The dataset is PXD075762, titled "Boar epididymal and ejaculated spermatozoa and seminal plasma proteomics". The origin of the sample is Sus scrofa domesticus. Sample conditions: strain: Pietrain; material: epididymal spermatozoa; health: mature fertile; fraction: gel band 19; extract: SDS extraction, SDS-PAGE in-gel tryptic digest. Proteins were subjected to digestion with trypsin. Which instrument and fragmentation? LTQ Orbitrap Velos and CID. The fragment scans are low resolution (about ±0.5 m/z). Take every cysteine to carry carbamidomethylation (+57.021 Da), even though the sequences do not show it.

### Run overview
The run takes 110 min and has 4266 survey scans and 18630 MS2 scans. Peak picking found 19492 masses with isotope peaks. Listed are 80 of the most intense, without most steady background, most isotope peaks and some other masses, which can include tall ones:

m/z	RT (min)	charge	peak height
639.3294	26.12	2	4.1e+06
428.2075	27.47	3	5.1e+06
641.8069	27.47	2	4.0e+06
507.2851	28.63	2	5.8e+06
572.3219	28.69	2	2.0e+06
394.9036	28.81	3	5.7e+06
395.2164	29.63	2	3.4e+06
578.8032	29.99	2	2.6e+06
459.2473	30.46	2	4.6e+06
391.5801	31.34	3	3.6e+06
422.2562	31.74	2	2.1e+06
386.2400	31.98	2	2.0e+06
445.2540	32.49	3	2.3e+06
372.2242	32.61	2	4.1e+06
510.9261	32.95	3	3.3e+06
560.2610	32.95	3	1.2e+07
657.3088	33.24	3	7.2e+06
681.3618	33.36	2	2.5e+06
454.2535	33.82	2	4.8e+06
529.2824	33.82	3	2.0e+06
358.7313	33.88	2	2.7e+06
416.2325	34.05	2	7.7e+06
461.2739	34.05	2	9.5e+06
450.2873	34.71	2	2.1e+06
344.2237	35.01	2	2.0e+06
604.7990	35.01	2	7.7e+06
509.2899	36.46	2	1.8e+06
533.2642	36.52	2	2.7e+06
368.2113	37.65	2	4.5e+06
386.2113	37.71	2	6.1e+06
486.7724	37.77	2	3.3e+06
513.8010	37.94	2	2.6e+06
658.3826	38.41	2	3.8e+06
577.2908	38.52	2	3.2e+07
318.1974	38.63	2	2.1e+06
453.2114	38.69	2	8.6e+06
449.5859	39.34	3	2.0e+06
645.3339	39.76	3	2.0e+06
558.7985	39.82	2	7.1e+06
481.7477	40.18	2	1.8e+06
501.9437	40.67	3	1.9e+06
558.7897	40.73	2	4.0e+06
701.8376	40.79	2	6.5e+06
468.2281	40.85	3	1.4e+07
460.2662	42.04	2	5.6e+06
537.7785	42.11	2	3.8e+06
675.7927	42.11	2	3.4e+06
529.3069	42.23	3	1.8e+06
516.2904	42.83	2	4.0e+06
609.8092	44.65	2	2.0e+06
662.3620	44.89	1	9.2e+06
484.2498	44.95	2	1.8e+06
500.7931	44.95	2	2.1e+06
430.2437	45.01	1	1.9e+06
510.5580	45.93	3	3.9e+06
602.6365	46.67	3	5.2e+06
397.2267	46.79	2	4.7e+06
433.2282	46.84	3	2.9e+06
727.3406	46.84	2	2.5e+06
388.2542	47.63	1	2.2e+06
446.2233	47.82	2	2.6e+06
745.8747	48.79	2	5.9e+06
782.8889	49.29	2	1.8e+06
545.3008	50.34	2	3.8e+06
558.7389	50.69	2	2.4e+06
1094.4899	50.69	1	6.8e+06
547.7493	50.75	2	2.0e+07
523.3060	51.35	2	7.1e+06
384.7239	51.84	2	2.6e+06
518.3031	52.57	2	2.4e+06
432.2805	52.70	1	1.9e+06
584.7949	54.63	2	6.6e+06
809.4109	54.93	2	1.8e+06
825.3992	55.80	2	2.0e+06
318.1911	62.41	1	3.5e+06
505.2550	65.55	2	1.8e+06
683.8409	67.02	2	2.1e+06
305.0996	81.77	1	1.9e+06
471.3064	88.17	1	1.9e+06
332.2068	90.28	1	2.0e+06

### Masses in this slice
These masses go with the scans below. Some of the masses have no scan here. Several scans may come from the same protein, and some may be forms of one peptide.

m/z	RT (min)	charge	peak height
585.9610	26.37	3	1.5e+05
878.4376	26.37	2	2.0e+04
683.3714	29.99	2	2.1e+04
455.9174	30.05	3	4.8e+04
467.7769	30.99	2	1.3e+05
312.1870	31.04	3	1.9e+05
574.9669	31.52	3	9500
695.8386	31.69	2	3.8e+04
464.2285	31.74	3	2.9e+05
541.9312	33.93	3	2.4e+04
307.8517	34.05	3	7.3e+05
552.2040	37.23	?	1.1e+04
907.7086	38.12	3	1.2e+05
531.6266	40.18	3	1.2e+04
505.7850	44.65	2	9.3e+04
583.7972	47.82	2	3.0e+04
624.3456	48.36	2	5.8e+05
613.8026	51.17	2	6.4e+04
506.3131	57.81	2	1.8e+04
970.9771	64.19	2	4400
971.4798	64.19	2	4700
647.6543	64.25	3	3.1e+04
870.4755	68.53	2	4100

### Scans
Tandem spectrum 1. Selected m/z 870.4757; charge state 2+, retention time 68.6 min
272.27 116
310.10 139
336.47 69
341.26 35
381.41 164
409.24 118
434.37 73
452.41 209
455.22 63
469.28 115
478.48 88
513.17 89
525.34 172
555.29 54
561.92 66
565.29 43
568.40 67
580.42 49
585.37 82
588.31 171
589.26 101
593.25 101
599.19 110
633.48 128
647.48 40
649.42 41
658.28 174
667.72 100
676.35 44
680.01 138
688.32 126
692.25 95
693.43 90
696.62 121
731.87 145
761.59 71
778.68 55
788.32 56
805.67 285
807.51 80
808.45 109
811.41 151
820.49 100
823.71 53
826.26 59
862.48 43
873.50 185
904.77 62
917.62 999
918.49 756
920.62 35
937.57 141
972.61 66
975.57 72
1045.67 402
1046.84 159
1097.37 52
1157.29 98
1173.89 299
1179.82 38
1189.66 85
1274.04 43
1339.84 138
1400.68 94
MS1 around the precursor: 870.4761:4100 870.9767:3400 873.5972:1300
Putative peptide: LINLLQQPATSW[Dioxidation]APR, 0.75
From: Golgi associated RAB2 interactor family member 5B (A0A4X1UEF3), if the peptide is right
Peak assignments: 272.27 y2, 820.49 y7, 917.62 y8, 1045.67 y9, 1173.89 y10, 341.26 b3, 823.71 b7, 920.62 b8, 1179.82 b11, 805.67 b7-H2O, 667.72 a6, 1046.84 y9 iso1

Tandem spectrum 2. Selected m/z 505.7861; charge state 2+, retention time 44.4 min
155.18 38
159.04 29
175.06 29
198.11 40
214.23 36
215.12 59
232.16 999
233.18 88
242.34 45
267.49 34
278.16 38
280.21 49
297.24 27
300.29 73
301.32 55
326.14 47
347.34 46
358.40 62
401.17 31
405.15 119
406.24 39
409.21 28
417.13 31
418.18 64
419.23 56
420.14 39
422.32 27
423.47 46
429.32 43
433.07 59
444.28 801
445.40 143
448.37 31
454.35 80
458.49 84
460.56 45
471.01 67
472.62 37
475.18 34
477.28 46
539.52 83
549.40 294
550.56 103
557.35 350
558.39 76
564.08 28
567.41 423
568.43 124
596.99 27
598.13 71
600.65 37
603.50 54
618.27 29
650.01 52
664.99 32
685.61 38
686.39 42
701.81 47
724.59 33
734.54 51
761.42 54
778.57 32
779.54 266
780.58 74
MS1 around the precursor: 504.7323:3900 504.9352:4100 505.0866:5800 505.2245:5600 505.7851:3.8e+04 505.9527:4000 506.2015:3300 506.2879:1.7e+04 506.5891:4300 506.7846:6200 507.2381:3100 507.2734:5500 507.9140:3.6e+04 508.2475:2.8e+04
Putative peptide: [Gln->pyro-Glu]-QTLKLPDGR, 0.99
From: Actin like 9 (ACTL9, A0A4X1VLN3)
Peak assignments: 232.16 y2, 347.34 y3, 444.28 y4, 557.35 y5, 326.14 b3, 454.35 b4, 567.41 b5, 779.54 b7, 215.12 y2-NH3, 549.40 b5-H2O, 761.42 b7-H2O, 445.40 y4 iso1, 550.56 b5-H2O iso1, 558.39 y5 iso1, 568.43 b5 iso1

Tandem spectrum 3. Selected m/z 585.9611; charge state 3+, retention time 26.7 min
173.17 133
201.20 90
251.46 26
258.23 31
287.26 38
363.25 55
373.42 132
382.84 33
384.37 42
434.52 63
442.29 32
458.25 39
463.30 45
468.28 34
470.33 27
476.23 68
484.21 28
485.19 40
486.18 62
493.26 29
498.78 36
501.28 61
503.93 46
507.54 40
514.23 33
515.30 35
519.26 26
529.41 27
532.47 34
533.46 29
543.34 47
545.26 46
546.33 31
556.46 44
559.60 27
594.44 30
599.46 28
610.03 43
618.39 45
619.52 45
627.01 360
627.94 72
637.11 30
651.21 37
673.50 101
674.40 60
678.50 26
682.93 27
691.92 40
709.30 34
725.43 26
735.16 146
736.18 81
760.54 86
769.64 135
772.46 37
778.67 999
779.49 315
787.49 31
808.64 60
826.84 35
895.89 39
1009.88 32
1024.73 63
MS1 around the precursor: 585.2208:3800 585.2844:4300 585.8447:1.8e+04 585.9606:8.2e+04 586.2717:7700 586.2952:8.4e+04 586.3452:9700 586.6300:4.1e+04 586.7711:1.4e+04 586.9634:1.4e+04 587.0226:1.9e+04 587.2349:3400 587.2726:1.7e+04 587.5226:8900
Putative peptide: SLSSEPHM[Oxidation]VVTAQPTR, 0.35
From: Actin like 9 (ACTL9, A0A4X1VLN3), if the peptide is right
Peak assignments: 373.42 y3, 673.50 y6, 772.46 y7, 627.01 y11++, 735.16 y13++, 778.67 y14++, 201.20 b2, 258.23 y2-H2O, 769.64 y14-H2O++, 173.17 a2

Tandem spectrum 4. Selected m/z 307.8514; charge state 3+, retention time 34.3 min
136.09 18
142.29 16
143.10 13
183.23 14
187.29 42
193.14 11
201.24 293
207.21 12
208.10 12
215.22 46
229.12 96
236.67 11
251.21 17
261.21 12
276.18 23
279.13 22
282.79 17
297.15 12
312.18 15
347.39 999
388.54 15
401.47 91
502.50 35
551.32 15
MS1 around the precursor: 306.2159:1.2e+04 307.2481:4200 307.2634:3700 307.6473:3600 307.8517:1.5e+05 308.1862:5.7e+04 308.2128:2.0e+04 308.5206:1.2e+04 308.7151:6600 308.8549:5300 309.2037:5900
Putative peptide: DILLTHIP, 0.70
From: Large ribosomal subunit protein eL19 (A0A8D0WES3), if the peptide is right
Peak assignments: 279.13 b5++, 201.24 a2, 229.12 y2 or b2, 347.39 y6++ or b6++

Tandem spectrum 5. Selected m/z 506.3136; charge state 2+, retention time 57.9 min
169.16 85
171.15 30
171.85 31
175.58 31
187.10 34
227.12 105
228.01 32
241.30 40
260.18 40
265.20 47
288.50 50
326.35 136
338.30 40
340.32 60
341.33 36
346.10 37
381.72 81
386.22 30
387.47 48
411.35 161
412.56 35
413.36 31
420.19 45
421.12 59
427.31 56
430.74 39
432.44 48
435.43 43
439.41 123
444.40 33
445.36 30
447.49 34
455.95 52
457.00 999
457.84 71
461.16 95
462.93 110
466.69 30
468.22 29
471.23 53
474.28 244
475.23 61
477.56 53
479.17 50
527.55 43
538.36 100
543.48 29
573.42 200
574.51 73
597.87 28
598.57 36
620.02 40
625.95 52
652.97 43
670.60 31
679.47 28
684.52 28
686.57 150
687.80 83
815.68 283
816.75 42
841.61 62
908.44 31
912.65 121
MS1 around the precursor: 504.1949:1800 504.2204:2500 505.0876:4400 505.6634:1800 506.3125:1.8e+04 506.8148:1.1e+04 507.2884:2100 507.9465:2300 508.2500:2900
Putative peptide: VPELVSVLR, 0.99
From: Maestro heat like repeat family member 1 (A0A4X1UPW3)
Peak assignments: 387.47 y3, 474.28 y4, 573.42 y5, 686.57 y6, 815.68 y7, 912.65 y8, 457.00 y8++, 326.35 b3, 439.41 b4, 538.36 b5, 169.16 a2, 411.35 a4, 475.23 y4 iso1, 574.51 y5 iso1, 816.75 y7 iso1

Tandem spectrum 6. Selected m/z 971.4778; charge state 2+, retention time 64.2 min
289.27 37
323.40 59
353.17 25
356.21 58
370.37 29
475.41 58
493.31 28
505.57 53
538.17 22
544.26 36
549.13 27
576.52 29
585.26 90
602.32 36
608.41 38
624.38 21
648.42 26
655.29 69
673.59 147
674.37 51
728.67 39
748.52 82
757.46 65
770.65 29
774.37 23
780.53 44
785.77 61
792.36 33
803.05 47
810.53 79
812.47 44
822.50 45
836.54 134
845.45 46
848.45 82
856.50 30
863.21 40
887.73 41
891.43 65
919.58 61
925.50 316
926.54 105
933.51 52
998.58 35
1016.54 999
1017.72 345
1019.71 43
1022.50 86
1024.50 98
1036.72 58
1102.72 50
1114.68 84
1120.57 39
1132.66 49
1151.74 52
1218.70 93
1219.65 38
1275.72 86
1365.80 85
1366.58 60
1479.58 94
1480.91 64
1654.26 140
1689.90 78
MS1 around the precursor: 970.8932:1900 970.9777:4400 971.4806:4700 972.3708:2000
Putative peptide: DHPLLFSDPPFSPTTNR picked at isotope +1, 0.90
From: Actin like 9 (ACTL9, A0A4X1VLN3)
Peak assignments: 289.27 y2, 822.50 y7, 919.58 y8, 1016.54 y9, 1218.70 y11, 1365.80 y12, 576.52 b5, 810.53 b7, 925.50 b8, 1022.50 b9, 998.58 y9-H2O, 1114.68 y10-NH3, 926.54 b8 iso1, 1017.72 y9 iso1, 1219.65 y11 iso1

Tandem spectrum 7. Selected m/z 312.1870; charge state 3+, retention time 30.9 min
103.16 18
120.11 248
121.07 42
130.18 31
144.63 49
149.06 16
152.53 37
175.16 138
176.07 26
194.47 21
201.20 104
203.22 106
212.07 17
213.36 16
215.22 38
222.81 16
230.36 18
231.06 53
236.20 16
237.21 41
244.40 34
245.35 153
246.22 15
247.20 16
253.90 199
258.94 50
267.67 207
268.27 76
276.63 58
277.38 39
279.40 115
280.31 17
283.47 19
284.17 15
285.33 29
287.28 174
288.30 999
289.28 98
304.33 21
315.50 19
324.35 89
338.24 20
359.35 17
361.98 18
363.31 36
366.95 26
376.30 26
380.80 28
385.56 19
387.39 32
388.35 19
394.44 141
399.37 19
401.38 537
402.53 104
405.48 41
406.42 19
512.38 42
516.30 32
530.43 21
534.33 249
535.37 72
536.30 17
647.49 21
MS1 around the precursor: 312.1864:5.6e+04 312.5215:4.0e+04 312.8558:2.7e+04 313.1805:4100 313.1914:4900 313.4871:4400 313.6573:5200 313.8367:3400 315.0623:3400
Putative peptide: FRTELLR, 0.99
From: Actin like 9 (ACTL9, A0A4X1VLN3)
Peak assignments: 175.16 y1, 288.30 y2, 401.38 y3, 201.20 y3++, 530.43 y4, 394.44 y6++, 304.33 b2, 203.22 b3++, 534.33 b4, 267.67 b4++, 647.49 b5, 324.35 b5++, 380.80 b6++, 512.38 y4-H2O, 287.28 b2-NH3, 387.39 b3-H2O, 516.30 b4-H2O, 120.11 imm(F), 402.53 y3 iso1, 535.37 b4 iso1

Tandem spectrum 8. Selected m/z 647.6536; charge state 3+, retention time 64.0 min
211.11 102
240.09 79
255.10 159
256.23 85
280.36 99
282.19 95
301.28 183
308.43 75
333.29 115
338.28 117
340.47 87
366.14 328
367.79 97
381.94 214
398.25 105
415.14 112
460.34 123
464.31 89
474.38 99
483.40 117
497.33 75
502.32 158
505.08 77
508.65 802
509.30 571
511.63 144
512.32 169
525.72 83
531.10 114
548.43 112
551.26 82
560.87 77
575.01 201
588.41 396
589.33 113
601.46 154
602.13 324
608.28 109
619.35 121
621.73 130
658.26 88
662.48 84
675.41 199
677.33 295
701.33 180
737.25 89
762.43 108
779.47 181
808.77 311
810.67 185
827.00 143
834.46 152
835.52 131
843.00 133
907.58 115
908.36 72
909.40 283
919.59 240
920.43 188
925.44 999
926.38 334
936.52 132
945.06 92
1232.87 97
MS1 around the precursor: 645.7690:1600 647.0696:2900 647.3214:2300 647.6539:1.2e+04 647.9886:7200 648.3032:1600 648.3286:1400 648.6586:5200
Putative peptide: DHPLLFSDPPFSPTTNR, 0.90
From: Actin like 9 (ACTL9, A0A4X1VLN3)
Peak assignments: 588.41 y5, 675.41 y6, 338.28 y6++, 919.59 y8, 460.34 y8++, 508.65 y9++, 925.44 b8, 677.33 b12++, 827.00 b15++, 548.43 a5, 589.33 y5 iso1, 926.38 b8 iso1

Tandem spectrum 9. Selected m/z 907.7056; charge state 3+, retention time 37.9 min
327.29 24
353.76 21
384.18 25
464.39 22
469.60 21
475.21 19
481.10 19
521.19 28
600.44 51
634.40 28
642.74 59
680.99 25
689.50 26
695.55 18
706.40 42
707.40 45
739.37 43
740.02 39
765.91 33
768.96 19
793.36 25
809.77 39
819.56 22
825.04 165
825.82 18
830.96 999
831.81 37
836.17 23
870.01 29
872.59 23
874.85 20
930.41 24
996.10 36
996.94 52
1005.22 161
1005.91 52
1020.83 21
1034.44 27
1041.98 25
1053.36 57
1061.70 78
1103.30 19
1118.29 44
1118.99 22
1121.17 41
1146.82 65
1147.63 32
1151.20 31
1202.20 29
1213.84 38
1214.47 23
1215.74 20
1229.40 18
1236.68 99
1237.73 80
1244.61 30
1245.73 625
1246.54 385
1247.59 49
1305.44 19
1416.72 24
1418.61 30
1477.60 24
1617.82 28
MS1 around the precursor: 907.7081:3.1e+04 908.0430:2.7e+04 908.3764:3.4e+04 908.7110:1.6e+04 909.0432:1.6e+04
Putative peptide: ACPTGLLCCSASCGNVCM[Oxidation]PPKGHGN, 0.90
From: WAP domain-containing protein (WFDC10AL, A0A8D0J2P9)
Peak assignments: 327.29 y3, 384.18 y4, 706.40 y7, 353.76 y7++, 765.91 y14++, 1005.22 y18++, 1061.70 y19++, 1245.73 y23++, 830.96 y23+++, 600.44 b6, 1236.68 y23-H2O++, 1477.60 b14-H2O, 825.04 y23-H2O+++ or y23-NH3+++

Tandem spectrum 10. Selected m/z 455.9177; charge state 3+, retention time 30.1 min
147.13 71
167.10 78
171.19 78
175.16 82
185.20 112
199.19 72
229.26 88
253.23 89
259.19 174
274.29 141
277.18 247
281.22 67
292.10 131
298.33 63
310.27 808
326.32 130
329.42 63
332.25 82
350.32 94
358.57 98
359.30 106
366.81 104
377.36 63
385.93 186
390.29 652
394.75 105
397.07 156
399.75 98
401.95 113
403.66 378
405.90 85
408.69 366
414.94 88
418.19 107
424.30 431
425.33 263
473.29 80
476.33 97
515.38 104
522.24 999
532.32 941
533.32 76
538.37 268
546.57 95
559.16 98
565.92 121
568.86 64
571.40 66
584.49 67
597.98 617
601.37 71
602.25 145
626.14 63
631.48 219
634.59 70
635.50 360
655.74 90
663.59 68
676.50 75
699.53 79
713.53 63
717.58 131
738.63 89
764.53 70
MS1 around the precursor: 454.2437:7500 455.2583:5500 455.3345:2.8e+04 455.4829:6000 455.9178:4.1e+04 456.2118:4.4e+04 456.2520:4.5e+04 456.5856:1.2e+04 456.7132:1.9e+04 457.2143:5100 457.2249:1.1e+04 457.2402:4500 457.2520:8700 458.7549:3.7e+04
Putative peptide: KALYGTTVEEVR, 0.99
From: Membrane metalloendopeptidase like 1 (MMEL1, A0A8D2CJC6)
Peak assignments: 175.16 y1, 274.29 y2, 532.32 y4, 631.48 y5, 366.81 y6++, 476.33 b4, 634.59 b6, 418.19 b8++, 515.38 b5-H2O or y4-NH3

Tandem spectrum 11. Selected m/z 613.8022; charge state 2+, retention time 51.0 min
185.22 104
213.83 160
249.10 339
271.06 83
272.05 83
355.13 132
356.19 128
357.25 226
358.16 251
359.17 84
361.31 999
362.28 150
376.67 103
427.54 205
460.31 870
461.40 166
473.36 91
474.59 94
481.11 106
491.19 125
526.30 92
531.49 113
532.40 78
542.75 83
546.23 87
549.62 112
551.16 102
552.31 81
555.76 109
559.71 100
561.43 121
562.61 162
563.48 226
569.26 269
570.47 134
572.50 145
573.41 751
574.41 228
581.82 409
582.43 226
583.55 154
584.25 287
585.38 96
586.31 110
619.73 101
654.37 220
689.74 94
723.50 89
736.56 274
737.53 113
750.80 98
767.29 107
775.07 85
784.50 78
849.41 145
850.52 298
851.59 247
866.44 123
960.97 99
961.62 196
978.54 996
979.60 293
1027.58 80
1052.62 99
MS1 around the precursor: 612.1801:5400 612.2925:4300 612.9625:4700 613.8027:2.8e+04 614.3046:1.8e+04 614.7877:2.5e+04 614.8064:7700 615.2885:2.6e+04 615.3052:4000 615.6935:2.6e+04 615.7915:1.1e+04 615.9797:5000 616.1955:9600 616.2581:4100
Putative peptide: TM[Oxidation]QNYLVWR, 0.99
From: Membrane metalloendopeptidase like 1 (MMEL1, A0A8D2CJC6)
Peak assignments: 361.31 y2, 460.31 y3, 573.41 y4, 736.56 y5, 850.52 y6, 978.54 y7, 563.48 y8++, 249.10 b2, 491.19 b4, 654.37 b5, 866.44 b7, 1052.62 b8, 849.41 b7-NH3, 362.28 y2 iso1, 461.40 y3 iso1, 574.41 y4 iso1, 737.53 y5 iso1, 979.60 y7 iso1

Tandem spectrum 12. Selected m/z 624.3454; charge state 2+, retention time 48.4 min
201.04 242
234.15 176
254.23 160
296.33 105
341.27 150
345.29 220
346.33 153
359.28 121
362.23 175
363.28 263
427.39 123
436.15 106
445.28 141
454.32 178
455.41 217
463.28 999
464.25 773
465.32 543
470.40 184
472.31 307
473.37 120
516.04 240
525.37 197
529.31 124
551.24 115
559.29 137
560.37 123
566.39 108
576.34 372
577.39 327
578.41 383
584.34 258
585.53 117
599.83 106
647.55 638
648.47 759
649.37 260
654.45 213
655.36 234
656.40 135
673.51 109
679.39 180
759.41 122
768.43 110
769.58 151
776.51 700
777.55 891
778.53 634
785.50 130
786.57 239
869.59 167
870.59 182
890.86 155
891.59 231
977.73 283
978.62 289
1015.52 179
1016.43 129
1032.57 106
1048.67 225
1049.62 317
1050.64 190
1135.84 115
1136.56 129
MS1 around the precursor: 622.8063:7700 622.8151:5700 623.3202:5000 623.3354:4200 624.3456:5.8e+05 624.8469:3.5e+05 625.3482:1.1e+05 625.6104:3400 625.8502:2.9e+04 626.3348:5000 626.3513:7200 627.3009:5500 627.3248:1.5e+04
Putative peptide: ISASLEALTQSK, 0.99
From: WAP domain-containing protein (WFDC10AL, A0A8D0J2P9)
Peak assignments: 234.15 y2, 362.23 y3, 463.28 y4, 576.34 y5, 647.55 y6, 776.51 y7, 201.04 b2, 359.28 b4, 472.31 b5, 785.50 b8, 759.41 y7-NH3, 254.23 b3-H2O, 341.27 b4-H2O, 454.32 b5-H2O, 654.45 b7-H2O, 445.28 y4-H2O or y8++, 473.37 b5 iso1

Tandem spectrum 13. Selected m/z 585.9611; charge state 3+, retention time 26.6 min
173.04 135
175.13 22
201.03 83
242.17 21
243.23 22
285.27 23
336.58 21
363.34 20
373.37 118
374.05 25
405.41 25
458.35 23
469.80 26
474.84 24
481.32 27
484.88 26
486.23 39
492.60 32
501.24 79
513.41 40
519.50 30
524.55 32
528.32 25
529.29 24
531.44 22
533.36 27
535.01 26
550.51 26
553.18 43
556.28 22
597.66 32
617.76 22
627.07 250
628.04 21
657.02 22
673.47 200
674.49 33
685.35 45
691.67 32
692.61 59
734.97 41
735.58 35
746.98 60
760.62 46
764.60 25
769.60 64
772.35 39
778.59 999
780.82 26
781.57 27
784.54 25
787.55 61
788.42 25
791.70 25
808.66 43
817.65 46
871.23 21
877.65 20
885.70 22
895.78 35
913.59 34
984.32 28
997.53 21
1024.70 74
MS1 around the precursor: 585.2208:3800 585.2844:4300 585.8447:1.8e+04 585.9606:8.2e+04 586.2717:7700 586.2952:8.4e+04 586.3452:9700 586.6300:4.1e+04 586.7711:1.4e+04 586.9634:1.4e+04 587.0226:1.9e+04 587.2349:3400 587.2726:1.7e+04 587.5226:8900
Putative peptide: SLSSEPHM[Oxidation]VVTAQPTR, 0.99
From: Actin like 9 (ACTL9, A0A4X1VLN3)
Peak assignments: 175.13 y1, 373.37 y3, 501.24 y4, 673.47 y6, 772.35 y7, 627.07 y11++, 734.97 y13++, 778.59 y14++, 201.03 b2, 984.32 b9, 486.23 b5-H2O, 173.04 a2, 674.49 y6 iso1

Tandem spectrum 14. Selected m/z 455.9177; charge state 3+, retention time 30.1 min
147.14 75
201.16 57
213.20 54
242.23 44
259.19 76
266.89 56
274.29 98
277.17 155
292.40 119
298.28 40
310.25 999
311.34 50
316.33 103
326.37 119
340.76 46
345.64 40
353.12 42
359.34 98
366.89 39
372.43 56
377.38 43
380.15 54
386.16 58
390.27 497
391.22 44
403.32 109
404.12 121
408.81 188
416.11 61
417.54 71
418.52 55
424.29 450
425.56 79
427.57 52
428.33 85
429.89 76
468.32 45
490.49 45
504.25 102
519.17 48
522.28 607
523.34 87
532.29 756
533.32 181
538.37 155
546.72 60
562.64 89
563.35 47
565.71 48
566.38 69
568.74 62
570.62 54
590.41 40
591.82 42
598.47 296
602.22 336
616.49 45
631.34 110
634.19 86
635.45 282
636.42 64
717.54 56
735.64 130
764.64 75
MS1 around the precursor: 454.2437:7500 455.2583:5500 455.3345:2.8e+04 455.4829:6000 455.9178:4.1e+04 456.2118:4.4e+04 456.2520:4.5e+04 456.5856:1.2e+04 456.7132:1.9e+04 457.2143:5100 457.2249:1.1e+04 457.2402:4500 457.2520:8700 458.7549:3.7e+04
The same precursor as scan 10 and at about the same time. Shared peaks include scan 10's b6, y2, y4, y5 and y6++.
Putative peptide: KALYGTTVEEVR, 0.99
From: Membrane metalloendopeptidase like 1 (MMEL1, A0A8D2CJC6)
Peak assignments: 274.29 y2, 403.32 y3, 532.29 y4, 631.34 y5, 316.33 y5++, 366.89 y6++, 634.19 b6, 359.34 b7-H2O++

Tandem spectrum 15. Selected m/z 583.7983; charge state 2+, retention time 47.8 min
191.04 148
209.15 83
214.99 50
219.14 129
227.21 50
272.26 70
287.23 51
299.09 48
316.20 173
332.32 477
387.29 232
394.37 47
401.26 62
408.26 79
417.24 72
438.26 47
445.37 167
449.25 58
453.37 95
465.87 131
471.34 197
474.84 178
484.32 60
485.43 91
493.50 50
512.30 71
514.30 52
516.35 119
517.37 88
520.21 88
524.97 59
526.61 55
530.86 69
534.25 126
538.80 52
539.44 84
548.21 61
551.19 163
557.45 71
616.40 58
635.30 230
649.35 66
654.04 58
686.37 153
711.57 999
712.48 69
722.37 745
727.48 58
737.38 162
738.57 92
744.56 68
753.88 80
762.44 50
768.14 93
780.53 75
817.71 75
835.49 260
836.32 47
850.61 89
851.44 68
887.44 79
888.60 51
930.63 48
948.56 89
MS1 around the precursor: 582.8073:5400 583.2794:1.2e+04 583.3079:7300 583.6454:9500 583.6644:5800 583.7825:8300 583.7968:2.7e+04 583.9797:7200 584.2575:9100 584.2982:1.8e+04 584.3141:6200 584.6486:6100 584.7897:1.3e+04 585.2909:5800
Putative peptide: AFLLSTM[Oxidation]PDR, 0.99
From: Maestro heat like repeat family member 1 (A0A4X1UPW3)
Peak assignments: 387.29 y3, 534.25 y4, 635.30 y5, 722.37 y6, 835.49 y7, 948.56 y8, 474.84 y8++, 219.14 b2, 332.32 b3, 445.37 b4, 780.53 b7, 272.26 y2-H2O, 516.35 y4-H2O, 930.63 y8-H2O, 514.30 b5-H2O, 762.44 b7-H2O, 191.04 a2, 836.32 y7 iso1

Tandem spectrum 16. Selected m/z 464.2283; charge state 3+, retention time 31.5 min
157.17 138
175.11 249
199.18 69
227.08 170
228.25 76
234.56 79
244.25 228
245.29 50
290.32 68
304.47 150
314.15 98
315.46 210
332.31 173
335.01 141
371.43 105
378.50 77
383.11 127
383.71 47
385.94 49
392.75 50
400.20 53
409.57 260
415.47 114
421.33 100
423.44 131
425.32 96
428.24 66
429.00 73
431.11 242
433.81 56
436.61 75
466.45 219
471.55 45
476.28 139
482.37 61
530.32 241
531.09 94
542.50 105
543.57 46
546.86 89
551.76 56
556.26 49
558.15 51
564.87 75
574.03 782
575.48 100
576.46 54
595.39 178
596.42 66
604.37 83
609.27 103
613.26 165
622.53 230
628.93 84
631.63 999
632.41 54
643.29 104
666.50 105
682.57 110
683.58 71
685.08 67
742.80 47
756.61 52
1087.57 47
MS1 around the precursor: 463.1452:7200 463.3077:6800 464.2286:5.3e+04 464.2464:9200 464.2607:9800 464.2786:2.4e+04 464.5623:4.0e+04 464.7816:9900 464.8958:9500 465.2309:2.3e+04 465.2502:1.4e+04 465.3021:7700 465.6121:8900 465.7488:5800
Putative peptide: [Acetyl]-SDSELGRKWDR, 0.99
From: MICOS complex subunit MIC10 (A0A8D0SUY2)
Peak assignments: 175.11 y1, 290.32 y2, 476.28 y3, 604.37 y4, 409.57 y6++, 530.32 y8++, 574.03 y9++, 383.11 y9+++, 631.63 y10++, 421.33 y10+++, 332.31 b3, 609.27 b10++, 157.17 y1-H2O, 564.87 y9-H2O++, 622.53 y10-H2O++, 227.08 b2-H2O, 314.15 b3-H2O, 556.26 b5-H2O, 613.26 b6-H2O, 542.50 b9-H2O++

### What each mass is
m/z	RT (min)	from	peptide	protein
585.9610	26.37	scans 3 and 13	SLSSEPHM[Oxidation]VVTAQPTR	ACTL9
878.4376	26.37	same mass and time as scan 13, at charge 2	SLSSEPHM[Oxidation]VVTAQPTR	ACTL9
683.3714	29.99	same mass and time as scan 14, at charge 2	KALYGTTVEEVR	MMEL1
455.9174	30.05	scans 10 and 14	KALYGTTVEEVR	MMEL1
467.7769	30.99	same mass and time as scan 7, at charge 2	FRTELLR	ACTL9
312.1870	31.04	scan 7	FRTELLR	ACTL9
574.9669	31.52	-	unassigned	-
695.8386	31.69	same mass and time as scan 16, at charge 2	[Acetyl]-SDSELGRKWDR	MICOS complex subunit MIC10 (A0A8D0SUY2)
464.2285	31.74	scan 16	[Acetyl]-SDSELGRKWDR	MICOS complex subunit MIC10 (A0A8D0SUY2)
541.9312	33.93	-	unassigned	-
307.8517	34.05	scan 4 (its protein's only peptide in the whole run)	DILLTHIP (uncertain)	Large ribosomal subunit protein eL19 (A0A8D0WES3), if the peptide is right (rests on one peptide)
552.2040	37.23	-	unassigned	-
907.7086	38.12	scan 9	ACPTGLLCCSASCGNVCM[Oxidation]PPKGHGN	WFDC10AL
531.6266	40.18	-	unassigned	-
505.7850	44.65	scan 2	[Gln->pyro-Glu]-QTLKLPDGR	ACTL9
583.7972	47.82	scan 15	AFLLSTM[Oxidation]PDR	Maestro heat like repeat family member 1 (A0A4X1UPW3)
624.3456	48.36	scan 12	ISASLEALTQSK	WFDC10AL
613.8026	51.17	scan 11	TM[Oxidation]QNYLVWR	MMEL1
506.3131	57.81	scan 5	VPELVSVLR	Maestro heat like repeat family member 1 (A0A4X1UPW3)
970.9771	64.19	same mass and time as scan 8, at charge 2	DHPLLFSDPPFSPTTNR	ACTL9
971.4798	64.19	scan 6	DHPLLFSDPPFSPTTNR picked at isotope +1	ACTL9
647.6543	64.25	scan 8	DHPLLFSDPPFSPTTNR	ACTL9
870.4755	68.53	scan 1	LINLLQQPATSW[Dioxidation]APR (uncertain)	Golgi associated RAB2 interactor family member 5B (A0A4X1UEF3), if the peptide is right

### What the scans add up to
- Scans 2, 6, 7, 8 and 13: 4 peptides of Actin like 9 (ACTL9, A0A4X1VLN3). These scans cover residues 143-159, 278-286 and 354-376 of its 416 residues. Scan 3 may belong here too.
- Scans 5 and 15: 2 peptides of Maestro heat like repeat family member 1 (A0A4X1UPW3). These scans cover residues 1275-1283 and 1364-1373 of its 1824 residues.
- Scans 9 and 12: 2 peptides of WAP domain-containing protein (WFDC10AL, A0A8D0J2P9). These scans cover residues 27-38 and 64-88 of its 108 residues.
- Scans 10, 11 and 14: 2 peptides of Membrane metalloendopeptidase like 1 (MMEL1, A0A8D2CJC6). These scans cover residues 452-460 and 482-493 of its 855 residues.